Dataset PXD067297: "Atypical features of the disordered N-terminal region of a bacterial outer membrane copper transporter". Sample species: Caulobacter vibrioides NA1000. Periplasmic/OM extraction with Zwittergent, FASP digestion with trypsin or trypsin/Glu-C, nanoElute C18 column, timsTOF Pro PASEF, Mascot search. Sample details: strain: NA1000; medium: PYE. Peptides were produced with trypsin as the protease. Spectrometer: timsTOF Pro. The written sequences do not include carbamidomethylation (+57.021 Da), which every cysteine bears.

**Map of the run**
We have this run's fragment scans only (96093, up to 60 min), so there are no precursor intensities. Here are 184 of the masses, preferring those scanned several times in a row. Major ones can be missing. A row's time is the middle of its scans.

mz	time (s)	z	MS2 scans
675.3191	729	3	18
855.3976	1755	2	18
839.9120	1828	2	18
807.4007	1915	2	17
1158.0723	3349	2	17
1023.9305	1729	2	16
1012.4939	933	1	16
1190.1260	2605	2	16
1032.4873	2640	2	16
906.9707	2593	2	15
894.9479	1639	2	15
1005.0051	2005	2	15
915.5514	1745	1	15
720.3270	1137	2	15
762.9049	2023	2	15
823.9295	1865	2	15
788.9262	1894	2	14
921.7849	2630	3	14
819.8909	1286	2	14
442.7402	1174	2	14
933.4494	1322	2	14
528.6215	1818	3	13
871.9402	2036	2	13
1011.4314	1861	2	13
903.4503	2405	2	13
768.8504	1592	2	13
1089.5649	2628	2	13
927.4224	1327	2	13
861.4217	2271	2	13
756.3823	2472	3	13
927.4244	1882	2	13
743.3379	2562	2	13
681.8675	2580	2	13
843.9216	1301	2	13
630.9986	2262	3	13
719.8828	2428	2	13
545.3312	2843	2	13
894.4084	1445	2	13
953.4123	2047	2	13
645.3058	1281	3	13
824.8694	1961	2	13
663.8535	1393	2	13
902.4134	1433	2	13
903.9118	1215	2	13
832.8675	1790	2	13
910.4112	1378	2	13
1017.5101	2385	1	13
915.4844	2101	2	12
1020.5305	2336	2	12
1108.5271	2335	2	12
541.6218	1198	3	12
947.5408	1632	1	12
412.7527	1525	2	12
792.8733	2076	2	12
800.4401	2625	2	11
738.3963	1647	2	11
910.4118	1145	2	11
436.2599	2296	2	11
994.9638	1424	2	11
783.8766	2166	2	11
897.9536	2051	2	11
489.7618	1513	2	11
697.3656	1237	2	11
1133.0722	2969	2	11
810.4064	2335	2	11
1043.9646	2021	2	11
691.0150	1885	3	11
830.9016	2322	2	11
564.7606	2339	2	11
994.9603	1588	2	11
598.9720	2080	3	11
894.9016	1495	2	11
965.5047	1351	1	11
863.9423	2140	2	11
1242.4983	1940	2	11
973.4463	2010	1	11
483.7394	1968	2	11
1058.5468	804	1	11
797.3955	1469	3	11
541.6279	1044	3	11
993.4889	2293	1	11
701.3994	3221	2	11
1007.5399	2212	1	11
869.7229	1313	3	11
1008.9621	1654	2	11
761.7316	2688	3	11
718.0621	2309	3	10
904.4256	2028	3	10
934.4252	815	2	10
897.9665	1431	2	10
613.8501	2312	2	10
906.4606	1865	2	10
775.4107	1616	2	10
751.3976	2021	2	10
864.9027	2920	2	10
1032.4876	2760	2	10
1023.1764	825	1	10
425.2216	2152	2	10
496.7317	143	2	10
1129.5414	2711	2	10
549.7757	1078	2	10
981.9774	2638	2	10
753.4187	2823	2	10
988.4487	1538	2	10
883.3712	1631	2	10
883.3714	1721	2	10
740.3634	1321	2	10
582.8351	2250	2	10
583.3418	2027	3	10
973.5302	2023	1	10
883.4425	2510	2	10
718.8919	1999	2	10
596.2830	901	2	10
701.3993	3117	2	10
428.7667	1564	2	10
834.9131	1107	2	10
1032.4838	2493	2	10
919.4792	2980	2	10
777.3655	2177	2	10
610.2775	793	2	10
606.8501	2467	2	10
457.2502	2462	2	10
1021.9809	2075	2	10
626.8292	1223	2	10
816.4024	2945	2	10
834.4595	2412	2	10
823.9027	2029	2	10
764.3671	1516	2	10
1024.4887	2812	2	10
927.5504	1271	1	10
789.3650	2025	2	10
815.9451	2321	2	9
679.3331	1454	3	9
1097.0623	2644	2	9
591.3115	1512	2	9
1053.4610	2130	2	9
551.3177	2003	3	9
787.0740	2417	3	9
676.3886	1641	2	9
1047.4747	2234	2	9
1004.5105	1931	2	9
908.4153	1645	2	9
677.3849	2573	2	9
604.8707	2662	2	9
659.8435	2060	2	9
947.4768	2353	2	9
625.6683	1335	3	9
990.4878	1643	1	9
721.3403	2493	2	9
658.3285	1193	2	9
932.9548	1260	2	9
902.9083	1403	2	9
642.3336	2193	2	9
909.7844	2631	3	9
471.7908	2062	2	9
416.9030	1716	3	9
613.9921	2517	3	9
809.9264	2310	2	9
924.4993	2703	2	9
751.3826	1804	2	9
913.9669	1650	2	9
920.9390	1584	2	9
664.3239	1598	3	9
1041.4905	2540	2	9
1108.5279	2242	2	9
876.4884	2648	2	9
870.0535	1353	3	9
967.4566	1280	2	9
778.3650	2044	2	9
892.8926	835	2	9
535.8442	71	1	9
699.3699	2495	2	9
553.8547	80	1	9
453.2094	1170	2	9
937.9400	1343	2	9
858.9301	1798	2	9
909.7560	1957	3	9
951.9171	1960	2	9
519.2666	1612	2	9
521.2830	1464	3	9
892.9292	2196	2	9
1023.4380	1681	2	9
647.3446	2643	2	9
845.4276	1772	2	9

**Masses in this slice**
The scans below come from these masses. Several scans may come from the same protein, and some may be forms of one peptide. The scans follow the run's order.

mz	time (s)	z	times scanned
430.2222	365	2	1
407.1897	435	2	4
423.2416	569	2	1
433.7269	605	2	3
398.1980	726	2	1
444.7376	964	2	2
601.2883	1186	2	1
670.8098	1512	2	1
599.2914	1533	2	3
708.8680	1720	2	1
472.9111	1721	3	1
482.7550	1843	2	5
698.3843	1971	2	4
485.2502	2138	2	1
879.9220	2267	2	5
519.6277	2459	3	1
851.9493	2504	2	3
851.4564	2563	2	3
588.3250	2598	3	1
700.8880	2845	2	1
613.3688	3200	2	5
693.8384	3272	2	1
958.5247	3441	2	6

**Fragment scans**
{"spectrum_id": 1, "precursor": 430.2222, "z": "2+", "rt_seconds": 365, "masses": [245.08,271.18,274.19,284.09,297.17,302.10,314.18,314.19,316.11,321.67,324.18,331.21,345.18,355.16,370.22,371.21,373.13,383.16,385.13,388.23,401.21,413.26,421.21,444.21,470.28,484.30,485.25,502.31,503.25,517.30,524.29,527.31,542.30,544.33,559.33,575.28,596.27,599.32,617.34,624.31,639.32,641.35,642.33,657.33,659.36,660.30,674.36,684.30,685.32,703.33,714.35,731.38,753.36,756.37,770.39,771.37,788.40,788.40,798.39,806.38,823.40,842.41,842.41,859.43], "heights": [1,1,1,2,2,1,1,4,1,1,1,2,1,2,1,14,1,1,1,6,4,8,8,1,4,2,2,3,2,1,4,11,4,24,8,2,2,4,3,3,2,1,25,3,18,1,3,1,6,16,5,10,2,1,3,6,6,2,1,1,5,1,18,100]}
Putative peptide: AEDGVGRR (99%)
Peak identities: 544.33 [y5], 659.36 [y6], 788.40 [y7], 316.11 [b3], 373.13 [b4], 314.19 [y2-NH3], 371.21 [y3-NH3], 470.28 [y4-NH3], 527.31 [y5-NH3], 641.35 [y6-H2O], 642.33 [y6-NH3], 321.67 [y6-NH3++], 770.39 [y7-H2O], 771.37 [y7-NH3], 859.43 [precursor], 284.09 [int. EDG-H2O], 302.10 [int. EDG], 370.22 [int. GVGR]

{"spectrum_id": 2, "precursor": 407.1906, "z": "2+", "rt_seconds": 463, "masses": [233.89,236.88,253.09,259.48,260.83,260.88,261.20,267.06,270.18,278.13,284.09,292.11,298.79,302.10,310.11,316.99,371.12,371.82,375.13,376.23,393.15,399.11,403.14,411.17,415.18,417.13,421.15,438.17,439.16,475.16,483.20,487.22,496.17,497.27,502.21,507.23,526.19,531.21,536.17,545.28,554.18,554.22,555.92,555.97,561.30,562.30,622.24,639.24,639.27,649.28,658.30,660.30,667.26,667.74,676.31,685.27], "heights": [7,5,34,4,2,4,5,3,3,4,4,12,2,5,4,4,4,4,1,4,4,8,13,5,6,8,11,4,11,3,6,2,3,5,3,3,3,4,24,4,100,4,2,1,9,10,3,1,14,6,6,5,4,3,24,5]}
Putative peptide: HDGEDLK (99%)
Peak identities: 676.31 [y6], 253.09 [b2], 310.11 [b3], 554.18 [b5], 667.26 [b6], 658.30 [y6-H2O], 536.17 [b5-H2O], 639.27 [a6], 302.10 [int. DGE], 417.13 [int. DGED]

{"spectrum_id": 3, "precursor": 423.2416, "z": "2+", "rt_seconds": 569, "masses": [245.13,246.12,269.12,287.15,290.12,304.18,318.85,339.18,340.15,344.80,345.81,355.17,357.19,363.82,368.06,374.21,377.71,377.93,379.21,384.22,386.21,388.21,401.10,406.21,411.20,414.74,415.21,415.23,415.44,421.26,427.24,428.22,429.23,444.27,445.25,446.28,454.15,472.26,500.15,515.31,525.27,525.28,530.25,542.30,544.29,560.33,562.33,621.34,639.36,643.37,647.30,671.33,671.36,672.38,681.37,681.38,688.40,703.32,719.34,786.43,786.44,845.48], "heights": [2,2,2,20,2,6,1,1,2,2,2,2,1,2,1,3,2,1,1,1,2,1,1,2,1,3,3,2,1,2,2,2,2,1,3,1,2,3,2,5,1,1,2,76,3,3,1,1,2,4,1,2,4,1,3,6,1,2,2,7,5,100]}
Putative peptide: FRPAAQR (98%)
Peak identities: 374.21 [y3], 445.25 [y4], 542.30 [y5], 304.18 [b2], 472.26 [b4], 671.36 [b6], 427.24 [y4-H2O], 428.22 [y4-NH3], 681.38 [y6-NH3], 287.15 [b2-NH3], 525.28 [b5-H2O], 444.27 [a4], 643.37 [a6]

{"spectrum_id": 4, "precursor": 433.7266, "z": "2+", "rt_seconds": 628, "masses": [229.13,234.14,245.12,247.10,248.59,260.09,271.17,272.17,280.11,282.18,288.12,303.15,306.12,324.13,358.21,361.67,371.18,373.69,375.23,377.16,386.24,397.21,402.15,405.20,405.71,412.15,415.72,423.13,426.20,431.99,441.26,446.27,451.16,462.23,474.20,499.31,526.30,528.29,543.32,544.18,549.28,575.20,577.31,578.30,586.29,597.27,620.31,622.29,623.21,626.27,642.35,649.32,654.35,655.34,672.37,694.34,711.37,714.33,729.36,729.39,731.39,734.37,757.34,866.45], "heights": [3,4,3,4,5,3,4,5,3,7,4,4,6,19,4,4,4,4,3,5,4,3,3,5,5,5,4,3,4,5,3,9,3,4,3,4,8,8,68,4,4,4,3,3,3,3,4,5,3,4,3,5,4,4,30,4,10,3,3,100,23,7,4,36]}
Putative peptide: HGEPALSR (99%)
Peak identities: 375.23 [y3], 446.27 [y4], 543.32 [y5], 272.17 [y5++], 672.37 [y6], 729.39 [y7], 324.13 [b3], 303.15 [b6++], 245.12 [y2-NH3], 358.21 [y3-NH3], 526.30 [y5-NH3], 654.35 [y6-H2O], 655.34 [y6-NH3], 711.37 [y7-H2O], 306.12 [b3-H2O], 866.45 [precursor], 282.18 [int. PAL]

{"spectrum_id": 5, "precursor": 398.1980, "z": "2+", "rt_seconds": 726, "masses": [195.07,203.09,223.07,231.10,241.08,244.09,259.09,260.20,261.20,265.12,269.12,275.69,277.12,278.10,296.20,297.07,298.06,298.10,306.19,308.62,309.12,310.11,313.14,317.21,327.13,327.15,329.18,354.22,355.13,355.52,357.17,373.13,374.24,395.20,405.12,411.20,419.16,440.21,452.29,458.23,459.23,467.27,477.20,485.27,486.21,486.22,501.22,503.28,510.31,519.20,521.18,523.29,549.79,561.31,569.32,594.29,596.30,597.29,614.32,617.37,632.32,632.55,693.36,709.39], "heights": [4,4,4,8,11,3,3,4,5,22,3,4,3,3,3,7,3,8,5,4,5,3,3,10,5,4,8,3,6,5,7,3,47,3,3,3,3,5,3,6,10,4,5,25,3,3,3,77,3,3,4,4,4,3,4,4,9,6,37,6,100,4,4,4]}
Putative peptide: YEEGGLK (98%)
Peak identities: 260.20 [y2], 317.21 [y3], 374.24 [y4], 503.28 [y5], 632.32 [y6], 485.27 [y5-H2O], 614.32 [y6-H2O], 265.12 [a2], 231.10 [int. EE-CO], 241.08 [int. EE-H2O], 244.09 [int. EGG], 259.09 [int. EE], 373.13 [int. EEGG]

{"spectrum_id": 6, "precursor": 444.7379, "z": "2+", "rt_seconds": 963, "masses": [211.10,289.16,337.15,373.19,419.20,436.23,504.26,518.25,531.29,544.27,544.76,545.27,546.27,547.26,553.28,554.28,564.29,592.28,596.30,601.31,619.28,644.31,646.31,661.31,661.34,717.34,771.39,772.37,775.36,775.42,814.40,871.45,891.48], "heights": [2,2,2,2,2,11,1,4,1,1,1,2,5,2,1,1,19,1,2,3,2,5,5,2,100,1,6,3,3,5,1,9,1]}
Putative peptide: VQPQFGGR (99%)
Peak identities: 289.16 [y3], 436.23 [y4], 564.29 [y5], 661.34 [y6], 419.20 [y4-NH3], 547.26 [y5-NH3], 644.31 [y6-NH3], 772.37 [y7-NH3], 211.10 [b2-NH3], 373.19 [int. PQF]

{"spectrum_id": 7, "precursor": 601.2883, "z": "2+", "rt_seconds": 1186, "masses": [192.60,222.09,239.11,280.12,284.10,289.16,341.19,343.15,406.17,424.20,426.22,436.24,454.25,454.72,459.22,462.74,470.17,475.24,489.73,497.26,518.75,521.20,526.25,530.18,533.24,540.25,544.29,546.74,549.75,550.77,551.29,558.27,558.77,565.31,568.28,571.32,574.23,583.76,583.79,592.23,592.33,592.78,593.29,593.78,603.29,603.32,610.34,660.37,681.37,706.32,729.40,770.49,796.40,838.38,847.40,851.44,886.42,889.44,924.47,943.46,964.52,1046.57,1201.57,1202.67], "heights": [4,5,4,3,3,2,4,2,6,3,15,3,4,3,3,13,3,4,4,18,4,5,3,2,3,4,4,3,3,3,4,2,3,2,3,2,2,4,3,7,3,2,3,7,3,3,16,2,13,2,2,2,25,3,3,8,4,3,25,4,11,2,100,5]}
Putative peptide: SW(kyn)QDALAHGGR (90%)
Peak identities: 289.16 [y3], 426.22 [y4], 497.26 [y5], 610.34 [y6], 681.37 [y7], 341.19 [y7++], 796.40 [y8], 924.47 [y9], 462.74 [y9++], 406.17 [b3], 521.20 [b4], 592.23 [b5], 574.23 [b5-H2O], 592.78 [precursor-NH3++], 1201.57 [precursor]

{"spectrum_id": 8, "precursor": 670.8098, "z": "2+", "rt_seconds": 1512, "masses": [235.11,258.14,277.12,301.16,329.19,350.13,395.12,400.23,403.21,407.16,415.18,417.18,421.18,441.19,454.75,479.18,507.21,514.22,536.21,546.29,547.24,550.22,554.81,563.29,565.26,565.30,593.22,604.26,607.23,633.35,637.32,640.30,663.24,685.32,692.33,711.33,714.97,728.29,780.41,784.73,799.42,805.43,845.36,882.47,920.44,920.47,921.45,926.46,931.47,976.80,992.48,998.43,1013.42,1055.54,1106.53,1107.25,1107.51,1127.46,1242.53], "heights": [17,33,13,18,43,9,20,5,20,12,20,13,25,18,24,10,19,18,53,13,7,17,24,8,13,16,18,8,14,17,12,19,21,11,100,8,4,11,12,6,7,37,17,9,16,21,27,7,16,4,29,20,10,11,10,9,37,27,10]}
Putative peptide: YADADIEYAPGR (99%)
Peak identities: 329.19 [y3], 400.23 [y4], 563.29 [y5], 692.33 [y6], 805.43 [y7], 403.21 [y7++], 920.44 [y8], 1106.53 [y10], 235.11 [b2], 350.13 [b3], 421.18 [b4], 536.21 [b5], 415.18 [int. DADI]

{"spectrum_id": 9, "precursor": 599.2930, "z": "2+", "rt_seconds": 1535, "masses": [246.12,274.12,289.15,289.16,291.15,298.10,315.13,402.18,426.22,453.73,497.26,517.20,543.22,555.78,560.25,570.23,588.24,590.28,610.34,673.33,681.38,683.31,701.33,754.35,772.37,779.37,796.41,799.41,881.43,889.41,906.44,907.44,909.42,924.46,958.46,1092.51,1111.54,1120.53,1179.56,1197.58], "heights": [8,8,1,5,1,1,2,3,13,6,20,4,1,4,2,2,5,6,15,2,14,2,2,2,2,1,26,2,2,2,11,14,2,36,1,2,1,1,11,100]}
Against scan 7, the neutral mass is about 3.99 Da lighter. Recurring here: scan 7's y3, y4, y5, y6, y7, y8 and y9. Shifted by that mass: that scan's b3 to 402.18, b4 to 517.20, b5 to 588.24.
Putative peptide: SWQDALAHGGR (99%)
Peak identities: 289.16 [y3], 426.22 [y4], 497.26 [y5], 610.34 [y6], 681.38 [y7], 796.41 [y8], 924.46 [y9], 555.78 [y10++], 274.12 [b2], 402.18 [b3], 517.20 [b4], 588.24 [b5], 701.33 [b6], 772.37 [b7], 909.42 [b8], 779.37 [y8-NH3], 907.44 [y9-NH3], 453.73 [y9-H2O++], 570.23 [b5-H2O], 683.31 [b6-H2O], 754.35 [b7-H2O], 246.12 [a2], 560.25 [a5], 673.33 [a6], 590.28 [precursor-H2O++], 1197.58 [precursor], 315.13 [int. QDA]

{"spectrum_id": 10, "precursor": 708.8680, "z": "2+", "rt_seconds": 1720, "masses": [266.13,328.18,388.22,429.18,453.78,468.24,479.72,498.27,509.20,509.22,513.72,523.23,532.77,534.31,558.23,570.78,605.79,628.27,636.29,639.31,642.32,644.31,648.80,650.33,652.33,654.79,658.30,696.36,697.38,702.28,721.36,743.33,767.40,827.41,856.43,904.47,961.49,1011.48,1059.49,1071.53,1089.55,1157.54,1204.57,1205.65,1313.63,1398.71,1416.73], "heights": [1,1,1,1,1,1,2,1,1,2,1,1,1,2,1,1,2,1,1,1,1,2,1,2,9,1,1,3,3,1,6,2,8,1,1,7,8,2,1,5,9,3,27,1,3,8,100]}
Putative peptide: IVDQGHAYWSIK (99%)
Peak identities: 767.40 [y6], 904.47 [y7], 961.49 [y8], 1089.55 [y9], 1204.57 [y10], 652.33 [y11++], 650.33 [b6], 721.36 [b7], 1157.54 [b10], 1071.53 [y9-H2O], 1416.73 [precursor], 429.18 [int. GHAY]

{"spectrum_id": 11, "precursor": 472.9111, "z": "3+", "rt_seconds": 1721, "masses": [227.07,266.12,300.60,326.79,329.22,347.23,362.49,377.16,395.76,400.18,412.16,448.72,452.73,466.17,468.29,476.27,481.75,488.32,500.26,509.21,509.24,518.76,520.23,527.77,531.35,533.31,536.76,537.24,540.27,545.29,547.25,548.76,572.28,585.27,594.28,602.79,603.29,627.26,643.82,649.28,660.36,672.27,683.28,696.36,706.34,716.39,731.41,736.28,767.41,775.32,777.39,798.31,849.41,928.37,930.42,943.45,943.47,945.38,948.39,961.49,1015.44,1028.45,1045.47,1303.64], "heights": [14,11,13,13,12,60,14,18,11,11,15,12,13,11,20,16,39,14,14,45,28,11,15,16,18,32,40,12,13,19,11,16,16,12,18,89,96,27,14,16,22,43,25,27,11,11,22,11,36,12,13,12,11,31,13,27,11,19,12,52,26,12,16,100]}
Putative peptide: IVDQGHAYWSIK (99%)
Peak identities: 347.23 [y3], 533.31 [y4], 696.36 [y5], 767.41 [y6], 452.73 [y7++], 961.49 [y8], 545.29 [y9++], 602.79 [y10++], 1303.64 [y11], 329.22 [y3-H2O], 943.47 [y8-H2O], 536.76 [y9-NH3++], 594.28 [y10-NH3++], 643.82 [y11-NH3++], 266.12 [int. GHA], 400.18 [int. VDQG], 603.29 [y10++ iso1]

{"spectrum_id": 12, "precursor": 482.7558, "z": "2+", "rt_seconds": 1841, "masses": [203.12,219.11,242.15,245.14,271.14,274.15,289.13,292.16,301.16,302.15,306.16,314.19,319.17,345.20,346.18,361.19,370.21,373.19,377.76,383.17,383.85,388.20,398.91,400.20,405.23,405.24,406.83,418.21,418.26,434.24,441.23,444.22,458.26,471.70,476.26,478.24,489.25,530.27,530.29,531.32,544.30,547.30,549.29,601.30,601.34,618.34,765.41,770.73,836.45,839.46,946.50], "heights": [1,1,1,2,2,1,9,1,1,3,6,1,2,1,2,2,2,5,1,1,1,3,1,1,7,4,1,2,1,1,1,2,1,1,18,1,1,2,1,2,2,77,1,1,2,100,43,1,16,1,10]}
Putative peptide: GAAFAAAVMR (99%)
Peak identities: 306.16 [y2], 405.23 [y3], 476.26 [y4], 547.30 [y5], 274.15 [y5++], 618.34 [y6], 765.41 [y7], 836.45 [y8], 418.21 [b5], 489.25 [b6], 289.13 [y2-NH3], 388.20 [y3-NH3], 458.26 [y4-H2O], 530.27 [y5-NH3], 301.16 [y6-NH3++], 400.20 [b5-H2O], 219.11 [int. AF], 302.15 [int. AVM], 361.19 [int. AAFA]

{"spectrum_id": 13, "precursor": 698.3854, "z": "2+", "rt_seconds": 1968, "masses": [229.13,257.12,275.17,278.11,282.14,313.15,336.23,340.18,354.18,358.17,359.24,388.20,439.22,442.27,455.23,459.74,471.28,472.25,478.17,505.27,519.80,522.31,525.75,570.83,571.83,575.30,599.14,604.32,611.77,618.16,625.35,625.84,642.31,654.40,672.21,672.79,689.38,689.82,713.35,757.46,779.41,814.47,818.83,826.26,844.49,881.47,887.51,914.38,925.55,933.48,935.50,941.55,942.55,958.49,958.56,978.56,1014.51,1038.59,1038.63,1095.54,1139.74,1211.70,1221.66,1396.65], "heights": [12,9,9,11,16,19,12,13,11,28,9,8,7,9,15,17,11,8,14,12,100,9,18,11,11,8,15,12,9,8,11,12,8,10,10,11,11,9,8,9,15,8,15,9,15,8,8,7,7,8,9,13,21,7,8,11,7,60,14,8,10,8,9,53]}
Putative peptide: AGQTPPSGLVEIAR (99%)
Peak identities: 359.24 [y3], 757.46 [y7], 844.49 [y8], 941.55 [y9], 471.28 [y9++], 1038.59 [y10], 519.80 [y10++], 257.12 [b3], 358.17 [b4], 455.23 [b5], 1221.66 [b13], 625.35 [y12-H2O++], 625.84 [y12-NH3++], 229.13 [a3], 689.38 [precursor-H2O++]

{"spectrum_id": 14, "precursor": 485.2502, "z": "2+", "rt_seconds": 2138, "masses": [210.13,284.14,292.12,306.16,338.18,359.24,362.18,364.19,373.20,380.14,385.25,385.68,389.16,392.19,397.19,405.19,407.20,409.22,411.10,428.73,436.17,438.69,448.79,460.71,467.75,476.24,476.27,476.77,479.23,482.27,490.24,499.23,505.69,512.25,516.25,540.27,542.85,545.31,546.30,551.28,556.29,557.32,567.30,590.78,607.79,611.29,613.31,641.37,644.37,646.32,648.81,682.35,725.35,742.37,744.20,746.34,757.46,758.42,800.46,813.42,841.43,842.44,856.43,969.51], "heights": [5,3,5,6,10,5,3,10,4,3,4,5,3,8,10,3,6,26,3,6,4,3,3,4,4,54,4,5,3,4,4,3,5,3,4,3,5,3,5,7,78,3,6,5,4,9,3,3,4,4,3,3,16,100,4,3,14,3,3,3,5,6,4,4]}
Putative peptide: QVWFAYR (99%)
Peak identities: 338.18 [y2], 409.22 [y3], 556.29 [y4], 742.37 [y5], 841.43 [y6], 392.19 [y3-NH3], 725.35 [y5-NH3], 210.13 [b2-H2O], 397.19 [b3-NH3], 476.24 [precursor-H2O++], 405.19 [int. WFA]

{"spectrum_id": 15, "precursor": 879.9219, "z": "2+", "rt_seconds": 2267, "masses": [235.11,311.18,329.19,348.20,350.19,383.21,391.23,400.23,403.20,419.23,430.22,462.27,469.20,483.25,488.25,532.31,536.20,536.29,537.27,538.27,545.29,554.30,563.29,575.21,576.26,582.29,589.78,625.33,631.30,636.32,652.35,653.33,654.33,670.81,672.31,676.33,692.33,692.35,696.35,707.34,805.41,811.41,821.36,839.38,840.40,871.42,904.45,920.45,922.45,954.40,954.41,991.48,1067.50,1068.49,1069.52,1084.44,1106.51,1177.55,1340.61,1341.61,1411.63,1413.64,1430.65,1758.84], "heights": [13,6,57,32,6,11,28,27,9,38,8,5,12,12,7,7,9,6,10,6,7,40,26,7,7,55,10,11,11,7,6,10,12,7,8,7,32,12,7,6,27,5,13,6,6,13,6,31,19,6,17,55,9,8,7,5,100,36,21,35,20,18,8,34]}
Compared with scan 8, this peptide measures about 418.22 Da heavier. Shared peaks include scan 8's y3, y4, y5, y6, y7, y8 and y10. Moved by the same mass: that scan's b2 to 653.33 (b6 here), b4 to 839.38 (b8 here), b5 to 954.41 (b9 here).
Putative peptide: AYLAYADADIEYAPGR (99%)
Peak identities: 329.19 [y3], 400.23 [y4], 563.29 [y5], 692.33 [y6], 805.41 [y7], 920.45 [y8], 991.48 [y9], 1106.51 [y10], 1177.55 [y11], 1340.61 [y12], 670.81 [y12++], 1411.63 [y13], 235.11 [b2], 348.20 [b3], 419.23 [b4], 582.29 [b5], 653.33 [b6], 839.38 [b8], 954.41 [b9], 1067.50 [b10], 1430.65 [b13], 311.18 [y3-H2O], 383.21 [y4-NH3], 1341.61 [b12-H2O], 391.23 [a4], 554.30 [a5], 625.33 [a6], 1758.84 [precursor]

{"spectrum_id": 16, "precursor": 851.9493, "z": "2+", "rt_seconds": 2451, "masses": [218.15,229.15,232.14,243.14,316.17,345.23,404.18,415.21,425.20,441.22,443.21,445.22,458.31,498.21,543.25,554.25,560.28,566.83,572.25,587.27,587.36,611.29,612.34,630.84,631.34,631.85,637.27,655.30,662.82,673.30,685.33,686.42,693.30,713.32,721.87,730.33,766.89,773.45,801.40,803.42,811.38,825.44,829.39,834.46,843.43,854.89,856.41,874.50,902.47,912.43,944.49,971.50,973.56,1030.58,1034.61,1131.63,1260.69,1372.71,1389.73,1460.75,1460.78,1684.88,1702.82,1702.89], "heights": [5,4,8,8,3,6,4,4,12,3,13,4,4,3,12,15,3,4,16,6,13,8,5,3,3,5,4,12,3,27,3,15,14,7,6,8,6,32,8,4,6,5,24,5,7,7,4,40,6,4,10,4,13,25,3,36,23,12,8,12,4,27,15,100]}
Putative peptide: ELAEETGVTSVELLGR (99%)
Peak identities: 232.14 [y2], 345.23 [y3], 458.31 [y4], 587.36 [y5], 686.42 [y6], 773.45 [y7], 874.50 [y8], 973.56 [y9], 1030.58 [y10], 1131.63 [y11], 1260.69 [y12], 630.84 [y12++], 1389.73 [y13], 1460.75 [y14], 243.14 [b2], 443.21 [b4], 572.25 [b5], 673.30 [b6], 730.33 [b7], 829.39 [b8], 1372.71 [y13-NH3], 721.87 [y14-H2O++], 425.20 [b4-H2O], 554.25 [b5-H2O], 655.30 [b6-H2O], 811.38 [b8-H2O], 912.43 [b9-H2O], 801.40 [a8], 843.43 [precursor-NH3++], 1702.89 [precursor], 631.34 [y12++ iso1]

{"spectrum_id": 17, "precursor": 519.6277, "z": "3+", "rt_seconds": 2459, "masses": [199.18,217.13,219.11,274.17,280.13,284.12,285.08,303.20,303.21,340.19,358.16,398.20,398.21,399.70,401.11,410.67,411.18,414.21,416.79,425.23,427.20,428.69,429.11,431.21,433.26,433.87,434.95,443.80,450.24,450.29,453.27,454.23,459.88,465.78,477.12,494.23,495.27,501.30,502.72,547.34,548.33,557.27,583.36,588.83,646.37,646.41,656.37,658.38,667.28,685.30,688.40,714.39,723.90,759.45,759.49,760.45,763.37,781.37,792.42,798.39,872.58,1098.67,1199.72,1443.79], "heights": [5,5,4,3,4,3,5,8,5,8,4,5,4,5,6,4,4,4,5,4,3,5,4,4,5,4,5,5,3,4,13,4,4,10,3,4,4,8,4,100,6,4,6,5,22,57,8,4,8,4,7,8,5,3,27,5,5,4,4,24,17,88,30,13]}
Putative peptide: LDETPELIVPFKR (99%)
Peak identities: 303.21 [y2], 450.29 [y3], 547.34 [y4], 274.17 [y4++], 646.41 [y5], 759.49 [y6], 872.58 [y7], 501.30 [y8++], 1098.67 [y9], 1199.72 [y10], 1443.79 [y12], 358.16 [b3], 685.30 [b6], 798.39 [b7], 433.26 [y3-NH3], 217.13 [y3-NH3++], 656.37 [y11-NH3++], 667.28 [b6-H2O], 340.19 [int. PEL], 453.27 [int. PELI]

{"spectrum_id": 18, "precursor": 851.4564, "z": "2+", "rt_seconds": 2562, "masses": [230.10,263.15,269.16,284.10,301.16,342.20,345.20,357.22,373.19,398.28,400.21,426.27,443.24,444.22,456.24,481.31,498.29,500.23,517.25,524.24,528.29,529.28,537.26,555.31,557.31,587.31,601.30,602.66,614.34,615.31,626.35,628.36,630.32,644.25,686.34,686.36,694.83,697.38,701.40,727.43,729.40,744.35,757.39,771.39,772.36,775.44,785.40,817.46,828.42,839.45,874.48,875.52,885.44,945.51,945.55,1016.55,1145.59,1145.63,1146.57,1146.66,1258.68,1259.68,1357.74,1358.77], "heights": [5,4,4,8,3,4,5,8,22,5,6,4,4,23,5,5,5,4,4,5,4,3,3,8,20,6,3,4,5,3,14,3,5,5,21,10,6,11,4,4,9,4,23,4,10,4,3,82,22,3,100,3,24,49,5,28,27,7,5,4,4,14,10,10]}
Putative peptide: AAAMVLEAAGPPLTYAR (90%)
Peak identities: 817.46 [y7], 874.48 [y8], 945.51 [y9], 1016.55 [y10], 1145.59 [y11], 1258.68 [y12], 1357.74 [y13], 444.22 [b5], 557.31 [b6], 686.34 [b7], 757.39 [b8], 828.42 [b9], 885.44 [b10], 342.20 [int. VLE], 373.19 [int. AAMV]

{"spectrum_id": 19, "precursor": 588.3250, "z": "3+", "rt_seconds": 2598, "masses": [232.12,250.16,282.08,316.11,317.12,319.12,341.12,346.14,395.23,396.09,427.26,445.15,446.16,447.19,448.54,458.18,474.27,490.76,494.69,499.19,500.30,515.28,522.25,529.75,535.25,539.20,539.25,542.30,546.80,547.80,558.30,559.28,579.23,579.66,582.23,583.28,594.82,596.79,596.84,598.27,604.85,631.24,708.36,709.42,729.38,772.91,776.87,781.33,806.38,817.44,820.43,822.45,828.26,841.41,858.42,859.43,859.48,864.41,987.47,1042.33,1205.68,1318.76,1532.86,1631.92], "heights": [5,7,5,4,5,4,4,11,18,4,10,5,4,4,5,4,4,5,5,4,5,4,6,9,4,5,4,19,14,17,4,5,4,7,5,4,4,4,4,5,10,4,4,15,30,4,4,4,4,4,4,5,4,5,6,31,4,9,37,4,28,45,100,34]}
Putative peptide: MVDVLLLVPARDEHR (90%)
Peak identities: 546.80 [y9++], 1205.68 [y10], 1318.76 [y11], 709.42 [y12++], 1532.86 [y13], 1631.92 [y14], 346.14 [b3], 558.30 [b5], 427.26 [int. VDVL]
Likely interfering peptide: DAEEWFFTK (2+), giving 316.11 [b3], 395.23 [y3], 542.30 [y4], 631.24 [b5]

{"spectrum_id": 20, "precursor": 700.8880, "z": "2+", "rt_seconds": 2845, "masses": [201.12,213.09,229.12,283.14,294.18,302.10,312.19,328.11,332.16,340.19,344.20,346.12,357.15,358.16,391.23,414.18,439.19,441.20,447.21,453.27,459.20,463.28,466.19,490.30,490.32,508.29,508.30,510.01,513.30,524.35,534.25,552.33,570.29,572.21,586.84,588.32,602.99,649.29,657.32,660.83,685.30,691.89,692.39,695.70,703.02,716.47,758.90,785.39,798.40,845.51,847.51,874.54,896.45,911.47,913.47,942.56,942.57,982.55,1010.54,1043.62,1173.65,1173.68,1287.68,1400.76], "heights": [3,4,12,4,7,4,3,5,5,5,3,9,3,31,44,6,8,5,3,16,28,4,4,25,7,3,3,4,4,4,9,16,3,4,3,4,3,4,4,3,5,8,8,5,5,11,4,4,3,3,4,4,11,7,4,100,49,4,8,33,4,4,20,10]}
Relative to scan 17, this peptide measures about 156.10 Da lighter. Recurring here: that scan's b3, b6 and b7. Moved by the same mass: that scan's y4 to 391.23 (y3 here), y5 to 490.30 (y4 here), y7 to 716.47 (y6 here), y9 to 942.56 (y8 here), y10 to 1043.62 (y9 here).
Putative peptide: LDETPELIVPFK (99%)
Peak identities: 294.18 [y2], 391.23 [y3], 490.30 [y4], 716.47 [y6], 845.51 [y7], 942.56 [y8], 1043.62 [y9], 586.84 [y10++], 1287.68 [y11], 229.12 [b2], 358.16 [b3], 459.20 [b4], 685.30 [b6], 798.40 [b7], 911.47 [b8], 1010.54 [b9], 513.30 [y9-H2O++], 441.20 [b4-H2O], 201.12 [a2], 982.55 [a9], 691.89 [precursor-H2O++], 1400.76 [precursor], 328.11 [int. DET-H2O], 340.19 [int. PEL], 344.20 [int. VPF], 346.12 [int. DET], 453.27 [int. PELI], 692.39 [precursor-H2O++ iso1]

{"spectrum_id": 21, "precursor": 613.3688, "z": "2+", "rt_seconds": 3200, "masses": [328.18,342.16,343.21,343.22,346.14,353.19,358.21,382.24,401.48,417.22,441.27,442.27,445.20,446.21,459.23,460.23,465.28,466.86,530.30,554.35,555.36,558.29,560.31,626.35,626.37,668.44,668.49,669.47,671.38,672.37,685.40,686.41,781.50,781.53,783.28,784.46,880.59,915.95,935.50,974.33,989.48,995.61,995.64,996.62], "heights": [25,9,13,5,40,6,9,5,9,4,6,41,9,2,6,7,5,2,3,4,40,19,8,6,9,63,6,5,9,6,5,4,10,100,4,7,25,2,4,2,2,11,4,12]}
Against scan 19, this peptide measures about 537.23 Da lighter. The peaks in common include scan 19's b3 and b5. Shifted by that mass: that scan's y10 to 668.44 (y6 here), y11 to 781.53 (y7 here), y13 to 995.61 (y9 here).
Putative peptide: MVDVLLLVPAR (99%)
Peak identities: 343.21 [y3], 442.27 [y4], 555.36 [y5], 668.44 [y6], 781.53 [y7], 880.59 [y8], 995.61 [y9], 346.14 [b3], 558.29 [b5], 671.38 [b6], 784.46 [b7], 530.30 [a5], 328.18 [int. DVL]

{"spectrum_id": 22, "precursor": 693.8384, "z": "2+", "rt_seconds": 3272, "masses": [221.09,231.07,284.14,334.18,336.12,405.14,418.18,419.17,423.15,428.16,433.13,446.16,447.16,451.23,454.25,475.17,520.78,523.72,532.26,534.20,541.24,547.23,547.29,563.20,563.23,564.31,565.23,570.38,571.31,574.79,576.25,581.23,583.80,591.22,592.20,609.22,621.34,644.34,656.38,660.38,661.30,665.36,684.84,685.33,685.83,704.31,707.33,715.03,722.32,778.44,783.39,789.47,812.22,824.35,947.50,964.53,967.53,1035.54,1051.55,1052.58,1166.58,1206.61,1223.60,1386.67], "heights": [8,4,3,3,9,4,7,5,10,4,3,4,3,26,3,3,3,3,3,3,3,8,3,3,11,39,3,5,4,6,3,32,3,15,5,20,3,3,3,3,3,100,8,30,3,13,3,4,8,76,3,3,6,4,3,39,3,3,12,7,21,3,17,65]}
Putative peptide: YGDSWLTLFER (99%)
Peak identities: 451.23 [y3], 564.31 [y4], 665.36 [y5], 778.44 [y6], 964.53 [y7], 1051.55 [y8], 1166.58 [y9], 583.80 [y9++], 1223.60 [y10], 221.09 [b2], 336.12 [b3], 423.15 [b4], 609.22 [b5], 722.32 [b6], 547.29 [y4-NH3], 947.50 [y7-NH3], 574.79 [y9-H2O++], 405.14 [b4-H2O], 591.22 [b5-H2O], 704.31 [b6-H2O], 581.23 [a5], 684.84 [precursor-H2O++], 685.33 [precursor-NH3++], 1386.67 [precursor], 446.16 [int. GDSW]

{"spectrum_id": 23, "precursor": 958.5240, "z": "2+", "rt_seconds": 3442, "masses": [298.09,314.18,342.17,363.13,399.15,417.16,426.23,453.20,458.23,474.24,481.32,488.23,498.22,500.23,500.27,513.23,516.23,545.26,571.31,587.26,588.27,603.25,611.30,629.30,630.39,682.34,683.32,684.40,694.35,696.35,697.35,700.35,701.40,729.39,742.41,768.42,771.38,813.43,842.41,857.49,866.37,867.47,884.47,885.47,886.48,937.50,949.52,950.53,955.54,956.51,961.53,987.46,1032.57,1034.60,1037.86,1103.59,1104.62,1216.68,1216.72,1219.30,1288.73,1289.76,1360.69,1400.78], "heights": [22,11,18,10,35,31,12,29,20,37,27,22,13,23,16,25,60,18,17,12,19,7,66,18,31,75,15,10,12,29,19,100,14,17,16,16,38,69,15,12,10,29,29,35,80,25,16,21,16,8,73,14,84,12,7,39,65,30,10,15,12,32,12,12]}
Putative peptide: EGETVLAIAAPYAAAVLEK (90%)
Peak identities: 630.39 [y6], 961.53 [y9], 1032.57 [y10], 1216.68 [y12], 417.16 [b4], 516.23 [b5], 629.30 [b6], 700.35 [b7], 813.43 [b8], 884.47 [b9], 684.40 [y7-NH3], 885.47 [y18-NH3++], 399.15 [b4-H2O], 498.22 [b5-H2O], 611.30 [b6-H2O], 682.34 [b7-H2O], 937.50 [b10-H2O], 949.52 [precursor-H2O++]

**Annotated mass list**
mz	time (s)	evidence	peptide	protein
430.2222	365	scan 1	AEDGVGRR	Protein-L-isoaspartate O-methyltransferase (A0A0H3C774)
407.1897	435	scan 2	HDGEDLK	Protein-L-isoaspartate O-methyltransferase (A0A0H3C774)
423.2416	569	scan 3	FRPAAQR	ADP-heptose LPS heptosyltransferase (A0A0H3C9G5)
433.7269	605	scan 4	HGEPALSR	Phosphoglycerate mutase (A0A0H3C9Z2)
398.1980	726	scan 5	YEEGGLK	Phosphoglycerate mutase (A0A0H3C9Z2)
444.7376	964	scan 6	VQPQFGGR	ATP-grasp domain protein (A0A0H3CDC5)
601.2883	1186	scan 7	SW(kyn)QDALAHGGR	Protein-L-isoaspartate O-methyltransferase (A0A0H3C774)
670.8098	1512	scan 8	YADADIEYAPGR	Protein-L-isoaspartate O-methyltransferase (A0A0H3C774)
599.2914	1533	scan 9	SWQDALAHGGR	Protein-L-isoaspartate O-methyltransferase (A0A0H3C774)
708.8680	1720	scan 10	IVDQGHAYWSIK	Phosphoglycerate mutase (A0A0H3C9Z2)
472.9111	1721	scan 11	IVDQGHAYWSIK	Phosphoglycerate mutase (A0A0H3C9Z2)
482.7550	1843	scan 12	GAAFAAAVMR	ATP-grasp domain protein (A0A0H3CDC5)
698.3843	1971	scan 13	AGQTPPSGLVEIAR	Phosphoglycerate mutase (A0A0H3C9Z2)
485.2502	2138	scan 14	QVWFAYR	rppH
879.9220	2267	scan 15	AYLAYADADIEYAPGR	Protein-L-isoaspartate O-methyltransferase (A0A0H3C774)
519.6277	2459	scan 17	LDETPELIVPFKR	rppH
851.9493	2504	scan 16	ELAEETGVTSVELLGR	rppH
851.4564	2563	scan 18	AAAMVLEAAGPPLTYAR	ATP-grasp domain protein (A0A0H3CDC5)
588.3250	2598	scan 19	MVDVLLLVPARDEHR	ATP-grasp domain protein (A0A0H3CDC5)
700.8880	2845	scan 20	LDETPELIVPFK	rppH
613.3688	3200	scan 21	MVDVLLLVPAR	ATP-grasp domain protein (A0A0H3CDC5)
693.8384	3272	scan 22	YGDSWLTLFER	ATP-grasp domain protein (A0A0H3CDC5)
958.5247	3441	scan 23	EGETVLAIAAPYAAAVLEK	Protein-L-isoaspartate O-methyltransferase (A0A0H3C774)

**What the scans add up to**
- Scans 1, 2, 7, 8, 9, 15 and 23: 6 peptides of Protein-L-isoaspartate O-methyltransferase (CCNA_01378, A0A0H3C774). These scans cover residues 45-60, 79-97, 105-111, 133-143 and 162-169 of its 190 residues.
- Scans 4, 5, 10, 11 and 13: 4 peptides of Phosphoglycerate mutase (CCNA_02152, A0A0H3C9Z2). These scans cover residues 39-46, 62-82 and 203-214 of its 219 residues.
- Scans 6, 12, 18, 19, 21 and 22: 6 peptides of ATP-grasp domain protein (CCNA_03848, A0A0H3CDC5). These scans cover residues 1-26, 205-212, 225-241 and 273-282 of its 285 residues.
- Scans 14, 16, 17 and 20: 4 peptides of RNA pyrophosphohydrolase (rppH, B8H5H3). These scans cover residues 58-73, 101-107 and 133-145 of its 172 residues.